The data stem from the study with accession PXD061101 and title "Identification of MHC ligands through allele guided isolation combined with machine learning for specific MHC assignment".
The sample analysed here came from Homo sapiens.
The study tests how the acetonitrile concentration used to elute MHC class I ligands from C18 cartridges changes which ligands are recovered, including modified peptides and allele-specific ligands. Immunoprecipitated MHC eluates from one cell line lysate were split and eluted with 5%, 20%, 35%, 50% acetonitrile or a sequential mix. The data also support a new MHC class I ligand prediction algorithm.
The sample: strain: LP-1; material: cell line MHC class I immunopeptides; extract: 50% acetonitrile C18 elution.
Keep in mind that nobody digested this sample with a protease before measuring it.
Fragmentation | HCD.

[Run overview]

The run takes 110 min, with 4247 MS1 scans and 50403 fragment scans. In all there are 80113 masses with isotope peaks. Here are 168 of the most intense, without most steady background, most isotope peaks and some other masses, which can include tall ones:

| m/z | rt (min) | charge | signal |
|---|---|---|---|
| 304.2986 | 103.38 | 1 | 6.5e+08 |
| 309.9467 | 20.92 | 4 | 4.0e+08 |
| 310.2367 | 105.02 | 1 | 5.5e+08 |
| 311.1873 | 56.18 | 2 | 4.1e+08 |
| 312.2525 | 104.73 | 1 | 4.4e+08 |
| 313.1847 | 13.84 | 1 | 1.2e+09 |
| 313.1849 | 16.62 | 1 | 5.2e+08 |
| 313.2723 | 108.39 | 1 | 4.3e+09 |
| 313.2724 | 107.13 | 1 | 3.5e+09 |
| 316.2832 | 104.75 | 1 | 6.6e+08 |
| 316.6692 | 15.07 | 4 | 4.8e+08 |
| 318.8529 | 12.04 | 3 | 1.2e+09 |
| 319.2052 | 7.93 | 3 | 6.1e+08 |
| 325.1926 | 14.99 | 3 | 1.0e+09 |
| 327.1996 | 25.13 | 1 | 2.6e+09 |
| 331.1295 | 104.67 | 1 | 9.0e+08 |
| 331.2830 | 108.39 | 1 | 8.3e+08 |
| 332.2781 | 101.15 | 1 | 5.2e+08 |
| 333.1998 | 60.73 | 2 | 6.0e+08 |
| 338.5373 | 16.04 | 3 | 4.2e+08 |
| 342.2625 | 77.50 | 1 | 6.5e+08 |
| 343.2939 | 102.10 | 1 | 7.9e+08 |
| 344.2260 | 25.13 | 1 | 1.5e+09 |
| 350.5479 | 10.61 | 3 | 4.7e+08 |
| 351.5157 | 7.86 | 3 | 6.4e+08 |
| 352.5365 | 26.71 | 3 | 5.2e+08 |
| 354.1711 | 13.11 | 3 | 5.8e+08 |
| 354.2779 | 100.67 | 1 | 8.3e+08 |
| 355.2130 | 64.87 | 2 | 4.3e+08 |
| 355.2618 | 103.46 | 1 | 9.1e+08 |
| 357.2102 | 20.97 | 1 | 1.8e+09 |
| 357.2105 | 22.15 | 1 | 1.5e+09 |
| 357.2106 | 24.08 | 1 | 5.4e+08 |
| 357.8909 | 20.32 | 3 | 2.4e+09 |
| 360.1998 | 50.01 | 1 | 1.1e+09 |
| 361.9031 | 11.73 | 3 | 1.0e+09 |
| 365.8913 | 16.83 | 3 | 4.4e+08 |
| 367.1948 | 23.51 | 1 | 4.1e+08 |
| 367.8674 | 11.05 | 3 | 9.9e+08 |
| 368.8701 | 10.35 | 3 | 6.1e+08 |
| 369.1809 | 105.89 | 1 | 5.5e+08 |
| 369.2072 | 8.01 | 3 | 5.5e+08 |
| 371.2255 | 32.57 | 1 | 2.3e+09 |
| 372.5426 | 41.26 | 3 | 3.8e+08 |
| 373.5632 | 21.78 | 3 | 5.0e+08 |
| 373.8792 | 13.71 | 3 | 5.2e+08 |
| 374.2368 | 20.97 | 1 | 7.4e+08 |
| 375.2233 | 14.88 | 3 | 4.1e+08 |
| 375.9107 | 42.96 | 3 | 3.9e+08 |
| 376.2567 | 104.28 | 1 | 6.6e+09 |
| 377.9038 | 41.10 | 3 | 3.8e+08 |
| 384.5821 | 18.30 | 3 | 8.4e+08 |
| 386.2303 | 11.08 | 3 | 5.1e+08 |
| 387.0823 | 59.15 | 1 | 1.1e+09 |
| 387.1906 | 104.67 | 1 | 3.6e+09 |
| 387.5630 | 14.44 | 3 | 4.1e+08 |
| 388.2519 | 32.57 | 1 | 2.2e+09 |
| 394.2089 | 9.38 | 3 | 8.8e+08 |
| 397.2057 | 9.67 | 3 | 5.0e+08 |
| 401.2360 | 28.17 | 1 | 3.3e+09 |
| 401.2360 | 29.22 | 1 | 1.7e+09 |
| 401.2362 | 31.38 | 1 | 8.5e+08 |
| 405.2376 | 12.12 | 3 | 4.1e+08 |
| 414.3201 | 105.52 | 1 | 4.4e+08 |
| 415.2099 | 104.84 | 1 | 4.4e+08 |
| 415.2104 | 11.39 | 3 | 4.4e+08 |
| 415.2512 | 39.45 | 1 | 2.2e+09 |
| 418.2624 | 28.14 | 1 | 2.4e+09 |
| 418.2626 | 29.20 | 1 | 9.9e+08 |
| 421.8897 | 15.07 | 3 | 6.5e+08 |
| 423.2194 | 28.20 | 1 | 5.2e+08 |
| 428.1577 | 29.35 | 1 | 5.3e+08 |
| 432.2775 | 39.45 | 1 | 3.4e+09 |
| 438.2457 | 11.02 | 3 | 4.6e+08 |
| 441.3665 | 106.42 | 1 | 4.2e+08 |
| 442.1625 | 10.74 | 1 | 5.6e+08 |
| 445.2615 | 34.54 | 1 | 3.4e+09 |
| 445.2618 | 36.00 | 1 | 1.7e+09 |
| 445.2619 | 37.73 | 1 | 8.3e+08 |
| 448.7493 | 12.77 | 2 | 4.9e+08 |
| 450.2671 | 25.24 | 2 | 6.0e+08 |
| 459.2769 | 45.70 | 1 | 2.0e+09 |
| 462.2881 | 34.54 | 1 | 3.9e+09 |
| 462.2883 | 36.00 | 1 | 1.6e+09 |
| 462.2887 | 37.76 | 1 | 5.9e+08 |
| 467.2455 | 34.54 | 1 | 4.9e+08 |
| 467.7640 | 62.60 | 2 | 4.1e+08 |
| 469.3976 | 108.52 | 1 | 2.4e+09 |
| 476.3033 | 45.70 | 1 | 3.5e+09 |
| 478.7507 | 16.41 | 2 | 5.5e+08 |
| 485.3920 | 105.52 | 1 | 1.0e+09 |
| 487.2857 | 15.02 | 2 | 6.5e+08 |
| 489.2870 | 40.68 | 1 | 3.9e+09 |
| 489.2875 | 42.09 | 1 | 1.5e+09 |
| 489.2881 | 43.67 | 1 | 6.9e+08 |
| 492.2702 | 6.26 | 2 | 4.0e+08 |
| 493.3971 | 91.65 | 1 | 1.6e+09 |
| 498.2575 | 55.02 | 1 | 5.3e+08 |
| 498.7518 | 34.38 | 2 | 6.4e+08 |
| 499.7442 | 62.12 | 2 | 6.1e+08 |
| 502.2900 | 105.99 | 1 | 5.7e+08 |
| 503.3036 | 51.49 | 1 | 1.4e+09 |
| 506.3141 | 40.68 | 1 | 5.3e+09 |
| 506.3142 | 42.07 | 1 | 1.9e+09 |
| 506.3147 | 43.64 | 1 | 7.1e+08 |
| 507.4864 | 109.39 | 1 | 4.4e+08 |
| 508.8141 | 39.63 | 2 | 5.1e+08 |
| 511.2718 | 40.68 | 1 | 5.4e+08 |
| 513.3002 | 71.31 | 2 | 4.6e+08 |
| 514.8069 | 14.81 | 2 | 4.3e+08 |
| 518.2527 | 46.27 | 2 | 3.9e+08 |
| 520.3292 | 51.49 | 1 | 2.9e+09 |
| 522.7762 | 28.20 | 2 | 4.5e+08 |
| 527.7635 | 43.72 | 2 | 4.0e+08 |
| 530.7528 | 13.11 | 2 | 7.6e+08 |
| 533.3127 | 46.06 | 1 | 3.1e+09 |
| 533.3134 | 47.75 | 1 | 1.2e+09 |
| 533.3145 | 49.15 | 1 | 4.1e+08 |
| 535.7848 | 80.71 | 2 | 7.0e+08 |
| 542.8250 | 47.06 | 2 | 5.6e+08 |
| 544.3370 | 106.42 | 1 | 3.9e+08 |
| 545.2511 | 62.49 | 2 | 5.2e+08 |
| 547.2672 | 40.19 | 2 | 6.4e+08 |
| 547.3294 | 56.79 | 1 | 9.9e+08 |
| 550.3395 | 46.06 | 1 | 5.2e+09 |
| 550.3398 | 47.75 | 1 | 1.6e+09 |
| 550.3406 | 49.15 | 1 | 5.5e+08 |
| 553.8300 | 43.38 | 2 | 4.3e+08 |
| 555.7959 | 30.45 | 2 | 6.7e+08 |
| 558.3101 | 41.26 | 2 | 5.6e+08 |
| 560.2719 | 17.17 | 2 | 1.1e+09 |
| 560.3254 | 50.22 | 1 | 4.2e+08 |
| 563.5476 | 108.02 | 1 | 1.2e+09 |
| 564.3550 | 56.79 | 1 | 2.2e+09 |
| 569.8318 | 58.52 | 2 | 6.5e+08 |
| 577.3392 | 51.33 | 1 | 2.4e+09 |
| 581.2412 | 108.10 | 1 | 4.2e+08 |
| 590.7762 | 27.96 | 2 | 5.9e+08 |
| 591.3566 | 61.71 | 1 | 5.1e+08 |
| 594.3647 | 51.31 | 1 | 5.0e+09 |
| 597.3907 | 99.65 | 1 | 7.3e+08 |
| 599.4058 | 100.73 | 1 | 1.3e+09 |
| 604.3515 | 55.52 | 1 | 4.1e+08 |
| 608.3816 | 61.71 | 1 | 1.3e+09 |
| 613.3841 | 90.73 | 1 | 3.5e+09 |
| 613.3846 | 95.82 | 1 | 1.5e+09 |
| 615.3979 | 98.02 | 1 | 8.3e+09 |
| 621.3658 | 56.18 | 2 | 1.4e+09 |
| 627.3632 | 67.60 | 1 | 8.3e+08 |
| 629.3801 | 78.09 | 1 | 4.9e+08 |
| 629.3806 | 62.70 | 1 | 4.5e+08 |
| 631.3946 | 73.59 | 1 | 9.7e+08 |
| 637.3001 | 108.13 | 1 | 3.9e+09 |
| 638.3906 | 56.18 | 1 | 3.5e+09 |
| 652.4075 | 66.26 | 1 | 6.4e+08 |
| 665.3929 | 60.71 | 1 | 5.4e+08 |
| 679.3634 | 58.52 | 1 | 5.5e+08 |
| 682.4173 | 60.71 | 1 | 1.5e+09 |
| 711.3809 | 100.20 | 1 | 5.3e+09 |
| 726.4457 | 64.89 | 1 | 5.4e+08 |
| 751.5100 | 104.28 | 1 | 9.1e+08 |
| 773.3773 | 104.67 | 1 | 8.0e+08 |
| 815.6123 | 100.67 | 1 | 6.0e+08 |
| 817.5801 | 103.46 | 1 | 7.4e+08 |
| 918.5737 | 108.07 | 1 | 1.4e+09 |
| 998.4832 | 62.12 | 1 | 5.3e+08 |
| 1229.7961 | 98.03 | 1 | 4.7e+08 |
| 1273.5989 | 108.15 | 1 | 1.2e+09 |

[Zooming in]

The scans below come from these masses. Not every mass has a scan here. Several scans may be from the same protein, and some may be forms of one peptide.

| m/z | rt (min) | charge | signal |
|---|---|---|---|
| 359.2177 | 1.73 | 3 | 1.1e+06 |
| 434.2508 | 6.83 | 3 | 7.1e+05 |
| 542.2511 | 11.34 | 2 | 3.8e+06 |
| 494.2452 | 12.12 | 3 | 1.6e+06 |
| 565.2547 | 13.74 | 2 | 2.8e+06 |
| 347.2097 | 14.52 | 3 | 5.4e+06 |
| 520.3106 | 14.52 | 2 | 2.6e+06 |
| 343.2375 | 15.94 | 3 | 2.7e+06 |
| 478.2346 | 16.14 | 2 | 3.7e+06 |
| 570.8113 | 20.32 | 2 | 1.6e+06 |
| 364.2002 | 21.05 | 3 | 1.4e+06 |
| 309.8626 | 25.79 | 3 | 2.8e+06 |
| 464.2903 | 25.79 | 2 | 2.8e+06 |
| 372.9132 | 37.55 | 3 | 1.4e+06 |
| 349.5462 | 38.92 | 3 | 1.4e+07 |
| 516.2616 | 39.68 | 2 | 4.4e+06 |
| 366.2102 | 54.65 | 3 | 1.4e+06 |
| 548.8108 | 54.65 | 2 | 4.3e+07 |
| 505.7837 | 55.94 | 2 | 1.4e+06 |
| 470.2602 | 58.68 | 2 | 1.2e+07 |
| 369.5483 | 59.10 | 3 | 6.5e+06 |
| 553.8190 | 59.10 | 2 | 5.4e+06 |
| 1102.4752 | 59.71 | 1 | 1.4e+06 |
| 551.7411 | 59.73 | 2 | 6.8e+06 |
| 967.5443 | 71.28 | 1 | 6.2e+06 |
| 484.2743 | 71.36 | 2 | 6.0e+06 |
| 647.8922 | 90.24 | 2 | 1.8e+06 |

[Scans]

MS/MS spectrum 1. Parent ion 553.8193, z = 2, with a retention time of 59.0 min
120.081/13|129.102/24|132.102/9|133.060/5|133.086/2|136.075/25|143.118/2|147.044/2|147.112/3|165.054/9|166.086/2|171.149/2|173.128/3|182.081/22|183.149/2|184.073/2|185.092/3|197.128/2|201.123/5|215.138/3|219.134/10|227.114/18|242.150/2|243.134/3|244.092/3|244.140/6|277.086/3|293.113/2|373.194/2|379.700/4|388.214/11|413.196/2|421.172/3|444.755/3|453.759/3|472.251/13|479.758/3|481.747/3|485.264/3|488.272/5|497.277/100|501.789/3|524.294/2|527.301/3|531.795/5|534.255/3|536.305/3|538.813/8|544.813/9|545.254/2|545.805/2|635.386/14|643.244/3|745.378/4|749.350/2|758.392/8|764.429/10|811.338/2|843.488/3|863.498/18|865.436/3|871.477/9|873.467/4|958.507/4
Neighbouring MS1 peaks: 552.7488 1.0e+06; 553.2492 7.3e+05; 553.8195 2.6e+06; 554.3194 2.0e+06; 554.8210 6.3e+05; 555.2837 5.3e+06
Fragment ions: 132.102 [y1] | 219.134 [y2] | 635.386 [y5] | 764.429 [y6] | 863.498 [y7] | 244.140 [b2] | 472.251 [b4] | 388.214 [b6(2+)] | 444.755 [b7(2+)] | 488.272 [b8(2+)] | 201.123 [y2-18] | 501.789 [y8-17(2+)] | 227.114 [b2-17] | 758.392 [b6-17] | 379.700 [b6-17(2+)] | 871.477 [b7-17] | 958.507 [b8-17] | 479.758 [b8-17(2+)] | 544.813 [parent-18(2+)] | 120.081 [imm F]
Peptide call: SRVEFRLSL - almost certain, 99%
From: 5-taurinomethyluridine-[tRNA] synthase subunit MTO1, mitochondrial (MTO1, Q9Y2Z2)

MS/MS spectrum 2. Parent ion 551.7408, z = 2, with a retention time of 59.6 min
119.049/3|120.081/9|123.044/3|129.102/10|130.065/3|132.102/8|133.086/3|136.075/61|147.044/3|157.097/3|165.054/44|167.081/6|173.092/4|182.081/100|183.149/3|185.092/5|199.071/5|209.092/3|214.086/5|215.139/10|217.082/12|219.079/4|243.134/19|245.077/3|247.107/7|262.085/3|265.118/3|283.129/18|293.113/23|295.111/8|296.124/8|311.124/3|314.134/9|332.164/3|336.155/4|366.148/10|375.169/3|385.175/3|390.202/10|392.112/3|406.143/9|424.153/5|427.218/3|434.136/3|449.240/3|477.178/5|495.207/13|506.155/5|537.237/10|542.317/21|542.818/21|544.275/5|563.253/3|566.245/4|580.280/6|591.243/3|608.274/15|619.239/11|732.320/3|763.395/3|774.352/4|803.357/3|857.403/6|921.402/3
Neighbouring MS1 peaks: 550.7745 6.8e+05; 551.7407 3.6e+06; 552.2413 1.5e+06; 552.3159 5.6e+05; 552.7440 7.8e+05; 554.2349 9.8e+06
Fragment ions: 182.081 [y1] | 311.124 [y2] | 495.207 [y4] | 566.245 [y5] | 243.134 [b2] | 390.202 [b3] | 537.237 [b4] | 608.274 [b5] | 921.402 [b8] | 293.113 [y2-18] | 544.275 [b5-64] | 774.352 [b7-18] | 857.403 [b8-64] | 215.139 [a2] | 580.280 [a5] | 157.097 [internal PS-28] | 167.081 [internal PS-18] | 185.092 [internal PS] | 199.071 [internal SE-18] | 217.082 [internal SE] | 219.079 [internal M[Oxidation]A] | 295.111 [internal FM[Oxidation]] | 296.124 [internal PSE-18] | 314.134 [internal PSE] | 366.148 [internal FM[Oxidation]A] | 406.143 [internal EFM[Oxidation]-18] | 424.153 [internal EFM[Oxidation]] | 120.081 [imm F] | 136.075 [imm Y]
Peptide call: IEFM[Oxidation]APSEY - almost certain, 99%
From: Protein transport protein Sec24A (SEC24A, O95486)

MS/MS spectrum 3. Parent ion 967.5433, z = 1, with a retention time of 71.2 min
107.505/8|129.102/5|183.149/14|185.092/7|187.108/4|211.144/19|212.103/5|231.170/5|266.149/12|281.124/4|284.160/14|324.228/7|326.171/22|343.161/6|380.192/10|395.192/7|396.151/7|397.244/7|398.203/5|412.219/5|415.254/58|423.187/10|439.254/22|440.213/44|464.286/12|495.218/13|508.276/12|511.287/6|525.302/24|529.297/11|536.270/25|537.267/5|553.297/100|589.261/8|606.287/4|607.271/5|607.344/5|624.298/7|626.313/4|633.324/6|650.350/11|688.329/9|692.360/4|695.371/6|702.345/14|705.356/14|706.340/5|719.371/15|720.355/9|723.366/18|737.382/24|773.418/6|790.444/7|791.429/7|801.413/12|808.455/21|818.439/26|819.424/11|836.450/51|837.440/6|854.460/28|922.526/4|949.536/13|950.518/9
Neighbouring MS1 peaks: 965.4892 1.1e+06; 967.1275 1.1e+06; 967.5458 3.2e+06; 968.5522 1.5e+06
Fragment ions: 231.170 [y2] | 415.254 [y4] | 529.297 [y5] | 854.460 [y8] | 211.144 [b2] | 324.228 [b3] | 439.254 [b4] | 553.297 [b5] | 650.350 [b6] | 737.382 [b7] | 836.450 [b8] | 397.244 [y4-18] | 511.287 [y5-18] | 626.313 [y6-18] | 837.440 [y8-17] | 536.270 [b5-17] | 633.324 [b6-17] | 719.371 [b7-18] | 720.355 [b7-17] | 818.439 [b8-18] | 819.424 [b8-17] | 183.149 [a2] | 525.302 [a5] | 808.455 [a8] | 949.536 [parent-18] | 950.518 [parent-17] | 185.092 [internal PS] | 187.108 [internal SV] | 212.103 [internal NP] | 266.149 [internal PSV-18] | 284.160 [internal PSV] | 326.171 [internal PLD] | 343.161 [internal LDN] | 398.203 [internal NPSV] | 440.213 [internal PLDN] | 537.267 [internal PLDNP] | 624.298 [internal PLDNPS]
Peptide call: LPLDNPSVL - almost certain, 99%
From: Nonsense-mediated mRNA decay factor SMG5 (SMG5, Q9UPR3)

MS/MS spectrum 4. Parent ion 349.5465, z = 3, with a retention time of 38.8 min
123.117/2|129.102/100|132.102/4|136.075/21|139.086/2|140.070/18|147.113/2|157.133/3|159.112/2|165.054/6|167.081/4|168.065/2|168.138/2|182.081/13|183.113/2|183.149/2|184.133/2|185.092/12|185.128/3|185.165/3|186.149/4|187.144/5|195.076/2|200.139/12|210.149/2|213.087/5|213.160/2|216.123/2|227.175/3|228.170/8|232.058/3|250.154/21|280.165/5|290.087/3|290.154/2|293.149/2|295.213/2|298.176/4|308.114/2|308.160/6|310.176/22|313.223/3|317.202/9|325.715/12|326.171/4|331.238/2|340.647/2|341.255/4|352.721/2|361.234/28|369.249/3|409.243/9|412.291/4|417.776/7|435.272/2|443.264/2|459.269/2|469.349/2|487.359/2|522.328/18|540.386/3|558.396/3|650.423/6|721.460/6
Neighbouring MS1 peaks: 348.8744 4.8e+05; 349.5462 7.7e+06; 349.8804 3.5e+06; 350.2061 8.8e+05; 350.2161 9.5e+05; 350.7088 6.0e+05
Fragment ions: 522.328 [y4] | 650.423 [y5] | 325.715 [y5(2+)] | 721.460 [y6] | 361.234 [y6(2+)] | 326.171 [b3] | 228.170 [y2-18] | 341.255 [y3-18] | 317.202 [y5-17(2+)] | 352.721 [y6-17(2+)] | 308.160 [b3-18] | 298.176 [a3] | 136.075 [imm Y]
Peptide call: PEVAKYLKV - more likely than not, 80%; other - less likely, 20%
From: IQ motif and ubiquitin-like domain-containing protein (IQUB, Q8NA54), if the peptide is right

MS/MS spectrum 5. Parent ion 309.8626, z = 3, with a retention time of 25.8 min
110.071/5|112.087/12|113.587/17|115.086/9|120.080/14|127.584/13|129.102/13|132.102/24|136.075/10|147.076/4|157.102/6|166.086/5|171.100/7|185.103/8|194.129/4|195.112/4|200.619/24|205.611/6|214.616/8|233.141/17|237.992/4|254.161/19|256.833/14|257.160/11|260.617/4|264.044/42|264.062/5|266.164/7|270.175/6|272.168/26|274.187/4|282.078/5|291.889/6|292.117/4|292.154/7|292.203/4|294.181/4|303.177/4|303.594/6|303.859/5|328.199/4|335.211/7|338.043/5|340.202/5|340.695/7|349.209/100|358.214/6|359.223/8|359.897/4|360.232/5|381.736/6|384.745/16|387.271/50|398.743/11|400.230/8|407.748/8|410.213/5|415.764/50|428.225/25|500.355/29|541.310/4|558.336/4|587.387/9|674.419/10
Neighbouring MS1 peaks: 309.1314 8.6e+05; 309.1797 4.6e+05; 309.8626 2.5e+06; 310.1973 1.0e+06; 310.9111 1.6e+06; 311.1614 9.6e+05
Fragment ions: 132.102 [y1] | 387.271 [y3] | 500.355 [y4] | 587.387 [y5] | 674.419 [y6] | 415.764 [y7(2+)] | 254.161 [b2] | 127.584 [b2(2+)] | 171.100 [b3(2+)] | 428.225 [b4] | 214.616 [b4(2+)] | 541.310 [b5] | 349.209 [b6(2+)] | 398.743 [b7(2+)] | 410.213 [b4-18] | 205.611 [b4-18(2+)] | 340.202 [b6-18(2+)] | 340.695 [b6-17(2+)] | 400.230 [a4] | 303.859 [parent-18(3+)] | 112.087 [imm R-17]
Peptide call: PRSSLRVL - almost certain, 99%
From: Splicing factor 3B subunit 3 (SF3B3, Q15393)

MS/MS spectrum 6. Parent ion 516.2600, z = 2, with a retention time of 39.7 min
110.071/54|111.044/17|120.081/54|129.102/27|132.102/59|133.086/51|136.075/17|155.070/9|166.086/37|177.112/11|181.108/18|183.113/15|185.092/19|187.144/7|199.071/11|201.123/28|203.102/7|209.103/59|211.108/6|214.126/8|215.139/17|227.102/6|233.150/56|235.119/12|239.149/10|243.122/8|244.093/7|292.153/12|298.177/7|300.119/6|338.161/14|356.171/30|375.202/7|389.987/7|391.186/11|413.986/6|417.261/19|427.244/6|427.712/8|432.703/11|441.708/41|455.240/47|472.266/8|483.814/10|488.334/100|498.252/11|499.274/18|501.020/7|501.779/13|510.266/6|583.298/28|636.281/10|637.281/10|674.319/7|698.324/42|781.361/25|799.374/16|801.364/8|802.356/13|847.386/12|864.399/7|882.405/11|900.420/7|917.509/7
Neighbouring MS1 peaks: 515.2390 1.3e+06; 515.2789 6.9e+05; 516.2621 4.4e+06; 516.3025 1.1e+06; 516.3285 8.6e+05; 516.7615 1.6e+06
Fragment ions: 132.102 [y1] | 233.150 [y2] | 209.103 [b2] | 356.171 [b3] | 455.240 [b4] | 583.298 [b5] | 292.153 [b5(2+)] | 698.324 [b6] | 799.374 [b7] | 900.420 [b8] | 215.139 [y2-18] | 338.161 [b3-18] | 781.361 [b7-18] | 391.186 [b7-18(2+)] | 882.405 [b8-18] | 441.708 [b8-18(2+)] | 181.108 [a2] | 427.244 [a4] | 185.092 [internal TT-18] | 203.102 [internal TT] | 244.093 [internal QD] | 375.202 [internal FVQ] | 110.071 [imm H] | 120.081 [imm F]
Peptide call: HAFVQDTTL - almost certain, 99%
From: Cap-specific mRNA (nucleoside-2'-O-)-methyltransferase 1 (CMTR1, Q8N1G2)

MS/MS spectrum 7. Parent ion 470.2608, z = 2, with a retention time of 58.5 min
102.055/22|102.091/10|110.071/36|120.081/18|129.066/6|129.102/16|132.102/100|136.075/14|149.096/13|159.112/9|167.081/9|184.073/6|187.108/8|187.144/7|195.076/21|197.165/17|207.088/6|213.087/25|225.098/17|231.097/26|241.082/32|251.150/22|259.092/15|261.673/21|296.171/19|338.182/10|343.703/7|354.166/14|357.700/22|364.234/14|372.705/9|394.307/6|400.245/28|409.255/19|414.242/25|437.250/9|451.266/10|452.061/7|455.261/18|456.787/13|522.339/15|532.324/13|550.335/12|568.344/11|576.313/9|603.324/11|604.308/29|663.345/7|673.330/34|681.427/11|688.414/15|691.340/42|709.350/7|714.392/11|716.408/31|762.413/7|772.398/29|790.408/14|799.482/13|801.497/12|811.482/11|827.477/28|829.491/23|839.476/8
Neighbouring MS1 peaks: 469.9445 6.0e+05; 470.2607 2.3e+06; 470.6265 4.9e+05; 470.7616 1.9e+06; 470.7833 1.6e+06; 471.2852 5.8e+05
Fragment ions: 132.102 [y1] | 455.261 [y4] | 568.344 [y5] | 681.427 [y6] | 259.092 [b2] | 709.350 [b6] | 437.250 [y4-18] | 550.335 [y5-18] | 241.082 [b2-18] | 354.166 [b3-18] | 604.308 [b5-18] | 691.340 [b6-18] | 790.408 [b7-18] | 102.055 [a1] | 231.097 [a2] | 338.182 [internal LHS] | 364.234 [internal LLH] | 451.266 [internal LLHS] | 110.071 [imm H]
Peptide call: EELLHSVL - almost certain, 99%
From: Cap-specific mRNA (nucleoside-2'-O-)-methyltransferase 1 (CMTR1, Q8N1G2)

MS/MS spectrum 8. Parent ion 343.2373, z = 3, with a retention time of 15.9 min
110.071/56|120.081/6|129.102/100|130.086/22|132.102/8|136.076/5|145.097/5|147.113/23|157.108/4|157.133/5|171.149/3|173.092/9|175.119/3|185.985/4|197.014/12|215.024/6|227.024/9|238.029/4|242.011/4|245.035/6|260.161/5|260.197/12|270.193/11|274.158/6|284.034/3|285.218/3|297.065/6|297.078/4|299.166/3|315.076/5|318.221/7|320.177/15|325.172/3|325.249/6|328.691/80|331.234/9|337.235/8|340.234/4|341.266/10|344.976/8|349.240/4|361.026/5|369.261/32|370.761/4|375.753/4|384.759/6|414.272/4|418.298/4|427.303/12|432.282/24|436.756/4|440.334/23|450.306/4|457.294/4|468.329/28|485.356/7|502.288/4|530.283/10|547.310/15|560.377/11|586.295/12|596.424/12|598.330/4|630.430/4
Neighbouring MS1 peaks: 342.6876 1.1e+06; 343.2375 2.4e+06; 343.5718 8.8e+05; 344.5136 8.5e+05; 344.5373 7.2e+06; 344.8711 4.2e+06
Fragment ions: 147.113 [y1] | 260.197 [y2] | 331.234 [y3] | 432.282 [y4] | 560.377 [y5] | 270.193 [b2] | 369.261 [b3] | 468.329 [b4] | 596.424 [b5] | 349.240 [b6(2+)] | 384.759 [b7(2+)] | 129.102 [y1-18] | 130.086 [y1-17] | 414.272 [y4-18] | 340.234 [b6-18(2+)] | 375.753 [b7-18(2+)] | 341.266 [a3] | 440.334 [a4] | 337.235 [parent-18(3+)]
Peptide call: RLVVKTALK - almost certain, 99%
From: FH1/FH2 domain-containing protein 1 (FHOD1, Q9Y613) (or a close relative)

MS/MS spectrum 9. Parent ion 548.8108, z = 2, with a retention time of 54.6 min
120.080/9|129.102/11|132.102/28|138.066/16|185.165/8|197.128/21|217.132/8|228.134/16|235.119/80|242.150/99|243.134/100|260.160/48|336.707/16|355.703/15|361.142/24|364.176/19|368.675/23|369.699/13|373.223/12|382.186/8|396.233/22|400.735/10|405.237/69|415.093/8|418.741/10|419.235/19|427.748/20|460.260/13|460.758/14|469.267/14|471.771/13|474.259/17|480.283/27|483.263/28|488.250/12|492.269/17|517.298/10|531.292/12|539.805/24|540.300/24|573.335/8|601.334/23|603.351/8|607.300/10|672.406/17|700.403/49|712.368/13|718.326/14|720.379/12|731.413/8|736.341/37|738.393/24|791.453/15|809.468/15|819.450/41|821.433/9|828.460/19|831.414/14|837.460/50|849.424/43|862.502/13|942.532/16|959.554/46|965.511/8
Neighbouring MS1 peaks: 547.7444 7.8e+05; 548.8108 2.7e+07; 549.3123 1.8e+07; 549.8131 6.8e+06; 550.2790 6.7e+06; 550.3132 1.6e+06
Fragment ions: 132.102 [y1] | 260.160 [y2] | 862.502 [y7] | 959.554 [y8] | 480.283 [y8(2+)] | 235.119 [b2] | 382.186 [b3] | 738.393 [b6] | 369.699 [b6(2+)] | 837.460 [b7] | 419.235 [b7(2+)] | 965.511 [b8] | 483.263 [b8(2+)] | 242.150 [y2-18] | 243.134 [y2-17] | 942.532 [y8-17] | 471.771 [y8-17(2+)] | 364.176 [b3-18] | 492.269 [b4-18] | 607.300 [b5-18] | 720.379 [b6-18] | 819.450 [b7-18] | 474.259 [b8-18(2+)] | 809.468 [a7] | 539.805 [parent-18(2+)] | 540.300 [parent-17(2+)] | 228.134 [internal VQ] | 373.223 [internal PFK] | 488.250 [internal PFKD] | 601.334 [internal PFKDL] | 700.403 [internal PFKDLV] | 120.080 [imm F]
Peptide call: HPFKDLVQL - almost certain, 99%
From: Protein transport protein Sec24A (SEC24A, O95486)

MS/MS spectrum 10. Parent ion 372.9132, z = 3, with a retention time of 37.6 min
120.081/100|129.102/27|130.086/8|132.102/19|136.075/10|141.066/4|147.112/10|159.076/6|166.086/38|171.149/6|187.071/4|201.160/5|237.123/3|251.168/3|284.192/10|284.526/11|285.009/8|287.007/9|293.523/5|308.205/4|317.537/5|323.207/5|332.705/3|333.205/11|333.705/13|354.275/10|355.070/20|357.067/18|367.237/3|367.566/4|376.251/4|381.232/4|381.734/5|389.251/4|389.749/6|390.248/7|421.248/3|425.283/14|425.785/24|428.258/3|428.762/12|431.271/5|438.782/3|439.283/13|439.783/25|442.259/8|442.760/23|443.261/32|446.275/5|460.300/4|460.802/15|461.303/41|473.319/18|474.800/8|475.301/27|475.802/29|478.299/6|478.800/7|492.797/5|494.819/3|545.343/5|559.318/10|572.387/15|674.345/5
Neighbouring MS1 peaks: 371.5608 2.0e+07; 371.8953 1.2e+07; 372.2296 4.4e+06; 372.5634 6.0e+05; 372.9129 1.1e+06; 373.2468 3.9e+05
Fragment ions: 147.112 [y1] | 473.319 [y4] | 572.387 [y5] | 494.819 [y9(2+)] | 446.275 [b4] | 545.343 [b5] | 129.102 [y1-18] | 130.086 [y1-17] | 367.237 [parent-17(3+)] | 120.081 [imm F]
Peptide call: KLGFVVGRLK - almost certain, 99%
From: 5-taurinomethyluridine-[tRNA] synthase subunit MTO1, mitochondrial (MTO1, Q9Y2Z2)

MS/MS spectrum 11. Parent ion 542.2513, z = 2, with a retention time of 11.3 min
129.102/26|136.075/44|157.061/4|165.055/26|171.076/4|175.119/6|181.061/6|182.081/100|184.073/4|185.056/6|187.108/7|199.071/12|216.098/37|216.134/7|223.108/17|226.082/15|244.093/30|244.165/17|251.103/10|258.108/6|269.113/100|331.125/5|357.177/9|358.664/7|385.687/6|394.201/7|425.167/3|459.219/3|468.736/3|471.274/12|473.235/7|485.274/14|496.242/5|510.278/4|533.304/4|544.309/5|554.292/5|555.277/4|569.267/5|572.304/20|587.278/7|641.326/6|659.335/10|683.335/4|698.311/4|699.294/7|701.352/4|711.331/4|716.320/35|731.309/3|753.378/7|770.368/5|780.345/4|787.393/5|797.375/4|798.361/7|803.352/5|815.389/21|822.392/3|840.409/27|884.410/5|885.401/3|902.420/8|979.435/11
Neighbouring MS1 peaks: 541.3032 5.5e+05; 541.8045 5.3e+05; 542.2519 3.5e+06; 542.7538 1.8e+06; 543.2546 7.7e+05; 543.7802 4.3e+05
Fragment ions: 182.081 [y1] | 269.113 [y2] | 753.378 [y6] | 840.409 [y7] | 244.093 [b2] | 331.125 [b3] | 459.219 [b4] | 587.278 [b5] | 716.320 [b6] | 358.664 [b6(2+)] | 815.389 [b7] | 902.420 [b8] | 251.103 [y2-18] | 822.392 [y7-18] | 226.082 [b2-18] | 569.267 [b5-18] | 698.311 [b6-18] | 699.294 [b6-17] | 797.375 [b7-18] | 798.361 [b7-17] | 884.410 [b8-18] | 885.401 [b8-17] | 216.098 [a2] | 787.393 [a7] | 187.108 [internal VS] | 216.134 [internal SK] | 258.108 [internal QE] | 357.177 [internal QEV] | 473.235 [internal ESKQ] | 485.274 [internal KQEV] | 136.075 [imm Y]
Peptide call: NESKQEVSY - almost certain, 99%
From: Intermembrane lipid transfer protein VPS13C (VPS13C, Q709C8)

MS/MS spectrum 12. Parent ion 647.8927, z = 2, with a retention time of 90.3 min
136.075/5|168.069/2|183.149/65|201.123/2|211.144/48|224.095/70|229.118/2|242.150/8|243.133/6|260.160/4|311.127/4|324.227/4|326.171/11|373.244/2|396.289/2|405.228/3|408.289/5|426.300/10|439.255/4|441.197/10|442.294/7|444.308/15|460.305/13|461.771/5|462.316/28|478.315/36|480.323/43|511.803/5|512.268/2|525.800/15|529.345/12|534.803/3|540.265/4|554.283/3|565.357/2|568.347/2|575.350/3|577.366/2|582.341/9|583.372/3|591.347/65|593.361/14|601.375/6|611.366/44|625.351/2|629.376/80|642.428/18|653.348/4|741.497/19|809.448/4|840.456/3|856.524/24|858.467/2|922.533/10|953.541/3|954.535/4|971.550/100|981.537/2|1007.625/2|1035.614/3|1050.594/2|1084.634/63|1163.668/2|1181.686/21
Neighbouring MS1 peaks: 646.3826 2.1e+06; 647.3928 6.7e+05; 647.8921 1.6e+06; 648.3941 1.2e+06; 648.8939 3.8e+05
Fragment ions: 260.160 [y2] | 373.244 [y3] | 529.345 [y4] | 642.428 [y5] | 741.497 [y6] | 856.524 [y7] | 971.550 [y8] | 1084.634 [y9] | 1181.686 [y10] | 591.347 [y10(2+)] | 211.144 [b2] | 324.227 [b3] | 439.255 [b4] | 554.283 [b5] | 653.348 [b6] | 922.533 [b8] | 461.771 [b8(2+)] | 1035.614 [b9] | 1163.668 [b10] | 582.341 [b10(2+)] | 242.150 [y2-18] | 243.133 [y2-17] | 953.541 [y8-18] | 183.149 [a2] | 625.351 [a6] | 1007.625 [a9] | 201.123 [internal ID-28] | 229.118 [internal ID] | 326.171 [internal PID] | 441.197 [internal PIDD] | 540.265 [internal PIDDV]
Peptide call: LPIDDVLRIQL - almost certain, 99%
From: Protein cereblon (CRBN, Q96SW2)

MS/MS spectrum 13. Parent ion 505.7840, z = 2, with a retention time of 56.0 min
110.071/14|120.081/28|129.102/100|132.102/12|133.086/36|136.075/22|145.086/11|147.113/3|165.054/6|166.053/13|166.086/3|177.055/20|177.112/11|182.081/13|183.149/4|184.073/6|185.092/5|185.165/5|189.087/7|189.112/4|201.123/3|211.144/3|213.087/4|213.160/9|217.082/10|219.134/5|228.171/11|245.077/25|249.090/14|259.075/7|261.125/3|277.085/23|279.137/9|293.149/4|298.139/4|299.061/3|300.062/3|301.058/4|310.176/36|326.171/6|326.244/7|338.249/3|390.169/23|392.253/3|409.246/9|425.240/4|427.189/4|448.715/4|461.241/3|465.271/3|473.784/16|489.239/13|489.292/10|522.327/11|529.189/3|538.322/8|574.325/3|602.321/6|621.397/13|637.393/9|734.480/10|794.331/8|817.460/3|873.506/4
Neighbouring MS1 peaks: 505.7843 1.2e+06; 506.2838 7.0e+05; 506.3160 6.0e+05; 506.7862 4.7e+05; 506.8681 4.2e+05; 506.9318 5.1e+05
Fragment ions: 182.081 [y1] | 310.176 [y2] | 409.246 [y3] | 522.327 [y4] | 621.397 [y5] | 734.480 [y6] | 277.085 [b2] | 390.169 [b3] | 489.239 [b4] | 602.321 [b5] | 293.149 [y2-17] | 213.087 [b2-64] | 259.075 [b2-18] | 326.171 [b3-64] | 425.240 [b4-64] | 538.322 [b5-64] | 637.393 [b6-64] | 249.090 [a2] | 461.241 [a4] | 574.325 [a5] | 473.784 [parent-64(2+)] | 326.244 [internal LVL] | 136.075 [imm Y]
Peptide call: M[Oxidation]ELVLVKY - almost certain, 99%
From: Intermembrane lipid transfer protein VPS13C (VPS13C, Q709C8)

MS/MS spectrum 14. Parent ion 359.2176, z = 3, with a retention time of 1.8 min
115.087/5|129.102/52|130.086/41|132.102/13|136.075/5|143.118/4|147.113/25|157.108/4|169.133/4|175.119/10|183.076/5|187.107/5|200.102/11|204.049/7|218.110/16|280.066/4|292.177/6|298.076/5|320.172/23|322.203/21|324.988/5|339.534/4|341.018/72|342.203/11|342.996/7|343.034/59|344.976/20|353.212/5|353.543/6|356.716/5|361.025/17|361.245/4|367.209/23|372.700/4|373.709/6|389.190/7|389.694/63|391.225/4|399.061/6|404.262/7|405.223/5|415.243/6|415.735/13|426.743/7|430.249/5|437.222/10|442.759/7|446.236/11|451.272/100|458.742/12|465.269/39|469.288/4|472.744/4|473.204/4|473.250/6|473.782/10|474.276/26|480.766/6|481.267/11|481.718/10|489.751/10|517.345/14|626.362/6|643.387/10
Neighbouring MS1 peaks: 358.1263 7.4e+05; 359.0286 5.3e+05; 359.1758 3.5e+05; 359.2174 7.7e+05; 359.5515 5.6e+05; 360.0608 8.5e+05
Fragment ions: 147.113 [y1] | 643.387 [y6] | 320.172 [b2] | 367.209 [b6(2+)] | 415.735 [b7(2+)] | 465.269 [b8(2+)] | 129.102 [y1-18] | 130.086 [y1-17] | 626.362 [y6-17] | 415.243 [b3-18] | 473.250 [b4-17] | 292.177 [a2] | 353.212 [parent-18(3+)] | 353.543 [parent-17(3+)] | 136.075 [imm Y]
Peptide call: RYLGSRPVK - almost certain, 99%
From: Splicing factor 3B subunit 3 (SF3B3, Q15393)

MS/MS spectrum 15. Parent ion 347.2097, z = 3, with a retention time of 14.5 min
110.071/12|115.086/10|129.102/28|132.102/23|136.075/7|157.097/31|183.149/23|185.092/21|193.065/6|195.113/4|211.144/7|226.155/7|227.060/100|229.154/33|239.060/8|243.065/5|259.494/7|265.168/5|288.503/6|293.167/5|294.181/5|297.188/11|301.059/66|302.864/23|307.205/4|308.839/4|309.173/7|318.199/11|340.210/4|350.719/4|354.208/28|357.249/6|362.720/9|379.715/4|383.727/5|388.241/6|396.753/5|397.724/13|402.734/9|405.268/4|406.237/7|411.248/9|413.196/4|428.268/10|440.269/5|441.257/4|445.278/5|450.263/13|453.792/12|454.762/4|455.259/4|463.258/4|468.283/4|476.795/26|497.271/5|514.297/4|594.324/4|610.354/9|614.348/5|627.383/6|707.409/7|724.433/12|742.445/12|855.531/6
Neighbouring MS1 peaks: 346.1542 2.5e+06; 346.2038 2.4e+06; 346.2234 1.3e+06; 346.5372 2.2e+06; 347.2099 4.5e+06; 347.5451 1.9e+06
Fragment ions: 132.102 [y1] | 229.154 [y2] | 614.348 [y5] | 742.445 [y6] | 855.531 [y7] | 428.268 [y7(2+)] | 476.795 [y8(2+)] | 318.199 [y8(3+)] | 185.092 [b2] | 406.237 [b7(2+)] | 454.762 [b8(2+)] | 211.144 [y2-18] | 724.433 [y6-18] | 362.720 [y6-18(2+)] | 468.283 [y8-17(2+)] | 397.724 [b7-17(2+)] | 157.097 [a2] | 514.297 [internal KKEQ]
Peptide call: SPLKKEQPL - almost certain, 99%
From: Akirin-2 (AKIRIN2, Q53H80)

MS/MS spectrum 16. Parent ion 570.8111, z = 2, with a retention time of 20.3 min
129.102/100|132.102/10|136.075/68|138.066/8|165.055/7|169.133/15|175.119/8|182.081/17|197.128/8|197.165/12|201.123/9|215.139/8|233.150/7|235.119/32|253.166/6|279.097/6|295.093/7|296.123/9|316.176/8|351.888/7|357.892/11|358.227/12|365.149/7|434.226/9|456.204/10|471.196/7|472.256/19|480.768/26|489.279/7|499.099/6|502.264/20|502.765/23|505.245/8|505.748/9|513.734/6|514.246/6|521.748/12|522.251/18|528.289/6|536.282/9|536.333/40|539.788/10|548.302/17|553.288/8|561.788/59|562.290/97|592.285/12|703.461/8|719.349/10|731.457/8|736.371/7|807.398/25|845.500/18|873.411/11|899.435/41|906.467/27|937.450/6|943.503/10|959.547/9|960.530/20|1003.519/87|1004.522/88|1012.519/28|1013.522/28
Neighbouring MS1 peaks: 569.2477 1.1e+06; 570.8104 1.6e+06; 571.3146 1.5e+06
Fragment ions: 182.081 [y1] | 296.123 [y2] | 736.371 [y6] | 899.435 [y7] | 1012.519 [y8] | 731.457 [b6] | 845.500 [b7] | 959.547 [b8] | 279.097 [y2-17] | 719.349 [y6-17] | 703.461 [a6] | 136.075 [imm Y] | 1013.522 [y8 isotope]
Peptide call: KIYRGINNY - almost certain, 99%
From: E3 ubiquitin-protein ligase RNF113A (RNF113A, O15541)

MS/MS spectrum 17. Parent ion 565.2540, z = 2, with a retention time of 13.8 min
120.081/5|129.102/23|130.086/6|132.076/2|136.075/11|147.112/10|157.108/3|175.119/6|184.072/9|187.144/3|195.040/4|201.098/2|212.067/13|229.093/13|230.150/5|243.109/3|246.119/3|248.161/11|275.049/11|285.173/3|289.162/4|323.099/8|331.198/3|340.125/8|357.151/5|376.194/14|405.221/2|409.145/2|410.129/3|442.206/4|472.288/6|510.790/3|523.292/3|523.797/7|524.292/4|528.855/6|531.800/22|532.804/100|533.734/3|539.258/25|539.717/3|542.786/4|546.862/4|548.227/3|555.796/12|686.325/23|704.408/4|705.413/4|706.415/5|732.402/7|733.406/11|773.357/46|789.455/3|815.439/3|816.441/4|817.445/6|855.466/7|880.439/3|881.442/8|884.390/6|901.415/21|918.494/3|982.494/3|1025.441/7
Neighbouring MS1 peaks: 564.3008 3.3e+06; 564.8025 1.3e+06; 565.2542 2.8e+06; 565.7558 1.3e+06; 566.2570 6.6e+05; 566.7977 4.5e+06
Fragment ions: 175.119 [y1] | 289.162 [y2] | 376.194 [y3] | 539.258 [y4] | 686.325 [y5] | 773.357 [y6] | 901.415 [y7] | 229.093 [b2] | 357.151 [b3] | 157.108 [y1-18] | 884.390 [y7-17] | 442.206 [y7-18(2+)] | 212.067 [b2-17] | 340.125 [b3-17] | 201.098 [a2] | 120.081 [imm F] | 136.075 [imm Y]
Peptide call: NNQSFYSNR - almost certain, 99%
From: Gametogenetin-binding protein 2 (GGNBP2, Q9H3C7)

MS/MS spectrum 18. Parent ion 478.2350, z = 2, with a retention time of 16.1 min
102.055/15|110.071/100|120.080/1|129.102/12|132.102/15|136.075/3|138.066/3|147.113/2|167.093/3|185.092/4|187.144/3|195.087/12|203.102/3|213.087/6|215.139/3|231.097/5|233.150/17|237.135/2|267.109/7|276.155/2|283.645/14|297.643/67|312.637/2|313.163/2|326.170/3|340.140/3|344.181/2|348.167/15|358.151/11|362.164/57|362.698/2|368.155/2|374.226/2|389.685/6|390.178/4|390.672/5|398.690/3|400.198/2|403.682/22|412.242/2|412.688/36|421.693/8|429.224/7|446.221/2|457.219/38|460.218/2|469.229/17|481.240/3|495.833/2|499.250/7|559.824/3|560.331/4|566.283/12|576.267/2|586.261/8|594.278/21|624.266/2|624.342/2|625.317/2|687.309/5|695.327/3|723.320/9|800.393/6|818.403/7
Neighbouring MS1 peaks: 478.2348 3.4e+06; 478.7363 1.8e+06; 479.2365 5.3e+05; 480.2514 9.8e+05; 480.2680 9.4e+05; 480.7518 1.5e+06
Fragment ions: 132.102 [y1] | 233.150 [y2] | 499.250 [y4] | 818.403 [y7] | 195.087 [b2] | 358.151 [b3] | 457.219 [b4] | 594.278 [b5] | 297.643 [b5(2+)] | 723.320 [b6] | 362.164 [b6(2+)] | 412.688 [b7(2+)] | 215.139 [y2-18] | 344.181 [y3-18] | 481.240 [y4-18] | 800.393 [y7-18] | 340.140 [b3-18] | 576.267 [b5-18] | 403.682 [b7-18(2+)] | 167.093 [a2] | 429.224 [a4] | 566.283 [a5] | 695.327 [a6] | 469.229 [parent-18(2+)] | 203.102 [internal ET-28] | 213.087 [internal ET-18] | 231.097 [internal ET] | 237.135 [internal VH] | 267.109 [internal HE] | 368.155 [internal HET] | 400.198 [internal YVH] | 102.055 [imm E] | 110.071 [imm H] | 136.075 [imm Y]
Peptide call: HGYVHETL - almost certain, 99%
From: Protein cereblon (CRBN, Q96SW2)

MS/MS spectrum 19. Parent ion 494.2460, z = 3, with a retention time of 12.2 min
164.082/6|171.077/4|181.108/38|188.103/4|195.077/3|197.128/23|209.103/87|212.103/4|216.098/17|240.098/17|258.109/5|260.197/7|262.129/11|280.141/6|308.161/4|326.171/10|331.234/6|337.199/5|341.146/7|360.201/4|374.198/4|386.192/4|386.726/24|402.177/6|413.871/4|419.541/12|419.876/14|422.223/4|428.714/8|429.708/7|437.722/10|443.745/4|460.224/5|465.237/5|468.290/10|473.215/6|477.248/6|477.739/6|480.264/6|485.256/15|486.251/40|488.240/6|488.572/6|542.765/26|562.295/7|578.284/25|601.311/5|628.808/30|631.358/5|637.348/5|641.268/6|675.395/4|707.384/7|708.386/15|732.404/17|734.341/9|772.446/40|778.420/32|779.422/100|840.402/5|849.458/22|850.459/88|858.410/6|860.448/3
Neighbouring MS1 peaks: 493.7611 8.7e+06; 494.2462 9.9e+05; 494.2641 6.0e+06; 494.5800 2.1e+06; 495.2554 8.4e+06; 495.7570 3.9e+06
Fragment ions: 562.295 [y5] | 734.341 [y7] | 542.765 [y10(2+)] | 578.284 [y11(2+)] | 628.808 [y12(2+)] | 419.541 [y12(3+)] | 326.171 [b3] | 374.198 [b7(2+)] | 460.224 [b9(2+)] | 308.161 [b3-18] | 197.128 [a2] | 488.240 [parent-18(3+)] | 488.572 [parent-17(3+)] | 419.876 [y12(3+) isotope]
Peptide call: [Gln->pyro-Glu]-QITAGRHGDSVRNS - highly likely, 90%
From: Keratin, type II cytoskeletal 1 (KRT1, P04264) (or a close relative), a common contaminant

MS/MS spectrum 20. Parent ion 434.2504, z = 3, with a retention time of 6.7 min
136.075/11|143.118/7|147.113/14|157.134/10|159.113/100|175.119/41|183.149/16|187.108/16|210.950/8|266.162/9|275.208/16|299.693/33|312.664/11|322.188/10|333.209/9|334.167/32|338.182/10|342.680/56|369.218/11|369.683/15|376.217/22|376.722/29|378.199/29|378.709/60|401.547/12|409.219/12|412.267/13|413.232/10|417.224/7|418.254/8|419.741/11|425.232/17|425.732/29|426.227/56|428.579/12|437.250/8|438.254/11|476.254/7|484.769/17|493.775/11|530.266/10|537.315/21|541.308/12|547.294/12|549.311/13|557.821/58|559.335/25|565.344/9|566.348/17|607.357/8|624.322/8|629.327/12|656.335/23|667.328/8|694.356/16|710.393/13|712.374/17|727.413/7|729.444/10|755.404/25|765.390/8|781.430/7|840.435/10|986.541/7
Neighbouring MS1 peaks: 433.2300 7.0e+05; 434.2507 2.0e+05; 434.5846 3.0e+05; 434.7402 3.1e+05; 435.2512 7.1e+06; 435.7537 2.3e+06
Fragment ions: 147.113 [y1] | 275.208 [y2] | 412.267 [y3] | 559.335 [y4] | 729.444 [y6] | 986.541 [y8] | 493.775 [y8(2+)] | 557.821 [y9(2+)] | 607.357 [y10(2+)] | 187.108 [b2] | 629.327 [b6] | 484.769 [y8-18(2+)] | 549.311 [y9-17(2+)] | 159.113 [a2] | 428.579 [parent-17(3+)] | 413.232 [internal FHK]
Peptide call: SVKEQGLFHKK - almost certain, 99%
From: Intermembrane lipid transfer protein VPS13C (VPS13C, Q709C8)

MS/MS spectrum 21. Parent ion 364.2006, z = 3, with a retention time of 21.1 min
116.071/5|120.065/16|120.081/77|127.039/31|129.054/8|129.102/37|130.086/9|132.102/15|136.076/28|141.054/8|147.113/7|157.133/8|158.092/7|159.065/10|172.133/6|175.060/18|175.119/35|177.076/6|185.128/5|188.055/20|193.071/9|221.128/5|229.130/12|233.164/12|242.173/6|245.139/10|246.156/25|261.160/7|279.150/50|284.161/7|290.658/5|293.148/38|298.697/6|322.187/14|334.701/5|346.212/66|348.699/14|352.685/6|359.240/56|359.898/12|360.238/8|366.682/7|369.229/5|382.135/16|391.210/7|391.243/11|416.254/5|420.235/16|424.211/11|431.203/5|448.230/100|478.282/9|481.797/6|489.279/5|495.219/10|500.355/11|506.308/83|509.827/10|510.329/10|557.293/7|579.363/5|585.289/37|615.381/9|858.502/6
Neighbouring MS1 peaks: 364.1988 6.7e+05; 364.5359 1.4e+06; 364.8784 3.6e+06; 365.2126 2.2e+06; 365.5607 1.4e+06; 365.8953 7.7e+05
Fragment ions: 175.119 [y1] | 246.156 [y2] | 359.240 [y3] | 506.308 [y4] | 322.187 [y5(2+)] | 391.210 [b3] | 448.230 [b4] | 585.289 [b5] | 293.148 [b5(2+)] | 366.682 [b6(2+)] | 158.092 [y1-17] | 229.130 [y2-17] | 489.279 [y4-17] | 431.203 [b4-17] | 420.235 [a4] | 557.293 [a5] | 157.133 [internal IA-28] | 185.128 [internal IA] | 233.164 [internal FI-28] | 261.160 [internal FI] | 120.081 [imm F]
Peptide call: RSFGHFIAR - almost certain, 99%
From: Nonsense-mediated mRNA decay factor SMG5 (SMG5, Q9UPR3)

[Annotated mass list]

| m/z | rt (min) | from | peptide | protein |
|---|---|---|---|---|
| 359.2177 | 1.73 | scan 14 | RYLGSRPVK | SF3B3 |
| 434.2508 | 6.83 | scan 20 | SVKEQGLFHKK | VPS13C |
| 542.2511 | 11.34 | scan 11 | NESKQEVSY | VPS13C |
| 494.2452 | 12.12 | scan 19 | [Gln->pyro-Glu]-QITAGRHGDSVRNS | KRT1 (or a close relative), a contaminant |
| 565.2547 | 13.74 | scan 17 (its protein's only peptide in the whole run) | NNQSFYSNR | GGNBP2 (rests on one peptide) |
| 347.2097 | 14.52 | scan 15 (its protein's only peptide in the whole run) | SPLKKEQPL | AKIRIN2 (rests on one peptide) |
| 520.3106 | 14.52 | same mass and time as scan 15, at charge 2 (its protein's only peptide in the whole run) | SPLKKEQPL | AKIRIN2 (rests on one peptide) |
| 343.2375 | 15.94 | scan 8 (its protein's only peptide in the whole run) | RLVVKTALK | FHOD1 (or a close relative) (rests on one peptide) |
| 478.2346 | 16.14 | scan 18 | HGYVHETL | CRBN |
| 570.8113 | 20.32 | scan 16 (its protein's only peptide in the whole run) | KIYRGINNY | RNF113A (rests on one peptide) |
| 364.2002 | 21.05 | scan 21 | RSFGHFIAR | SMG5 |
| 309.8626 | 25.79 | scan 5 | PRSSLRVL | SF3B3 |
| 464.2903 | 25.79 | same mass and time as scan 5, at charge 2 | PRSSLRVL | SF3B3 |
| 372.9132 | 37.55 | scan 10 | KLGFVVGRLK | MTO1 |
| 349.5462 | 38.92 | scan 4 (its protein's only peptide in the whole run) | PEVAKYLKV (uncertain) | IQUB, if the peptide is right (rests on one peptide) |
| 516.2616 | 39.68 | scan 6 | HAFVQDTTL | CMTR1 |
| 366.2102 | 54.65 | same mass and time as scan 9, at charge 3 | HPFKDLVQL | SEC24A |
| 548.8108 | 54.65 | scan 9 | HPFKDLVQL | SEC24A |
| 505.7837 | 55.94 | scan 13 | M[Oxidation]ELVLVKY | VPS13C |
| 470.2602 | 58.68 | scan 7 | EELLHSVL | CMTR1 |
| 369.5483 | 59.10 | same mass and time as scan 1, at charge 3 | SRVEFRLSL | MTO1 |
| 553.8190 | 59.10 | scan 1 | SRVEFRLSL | MTO1 |
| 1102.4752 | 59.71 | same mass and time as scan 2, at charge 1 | IEFM[Oxidation]APSEY | SEC24A |
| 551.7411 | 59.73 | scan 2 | IEFM[Oxidation]APSEY | SEC24A |
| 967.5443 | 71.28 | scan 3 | LPLDNPSVL | SMG5 |
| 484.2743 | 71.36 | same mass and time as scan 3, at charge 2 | LPLDNPSVL | SMG5 |
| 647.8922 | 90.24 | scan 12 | LPIDDVLRIQL | CRBN |

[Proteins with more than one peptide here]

- Scans 1 and 10: 2 peptides of 5-taurinomethyluridine-[tRNA] synthase subunit MTO1, mitochondrial (MTO1, Q9Y2Z2). These scans cover residues 227-236 and 493-501 of its 717 residues.
- Scans 2 and 9: 2 peptides of Protein transport protein Sec24A (SEC24A, O95486). These scans cover residues 412-420 and 488-496 of its 1093 residues.
- Scans 3 and 21: 2 peptides of Nonsense-mediated mRNA decay factor SMG5 (SMG5, Q9UPR3). These scans cover residues 770-778 and 976-984 of its 1016 residues.
- Scans 5 and 14: 2 peptides of Splicing factor 3B subunit 3 (SF3B3, Q15393). These scans cover residues 431-438 and 692-700 of its 1217 residues.
- Scans 6 and 7: 2 peptides of Cap-specific mRNA (nucleoside-2'-O-)-methyltransferase 1 (CMTR1, Q8N1G2). These scans cover residues 193-200 and 515-523 of its 835 residues.
- Scans 11, 13 and 20: 3 peptides of Intermembrane lipid transfer protein VPS13C (VPS13C, Q709C8). These scans cover residues 2711-2718, 3101-3109 and 3690-3700 of its 3753 residues.
- Scans 12 and 18: 2 peptides of Protein cereblon (CRBN, Q96SW2). These scans cover residues 288-298 and 353-360 of its 442 residues.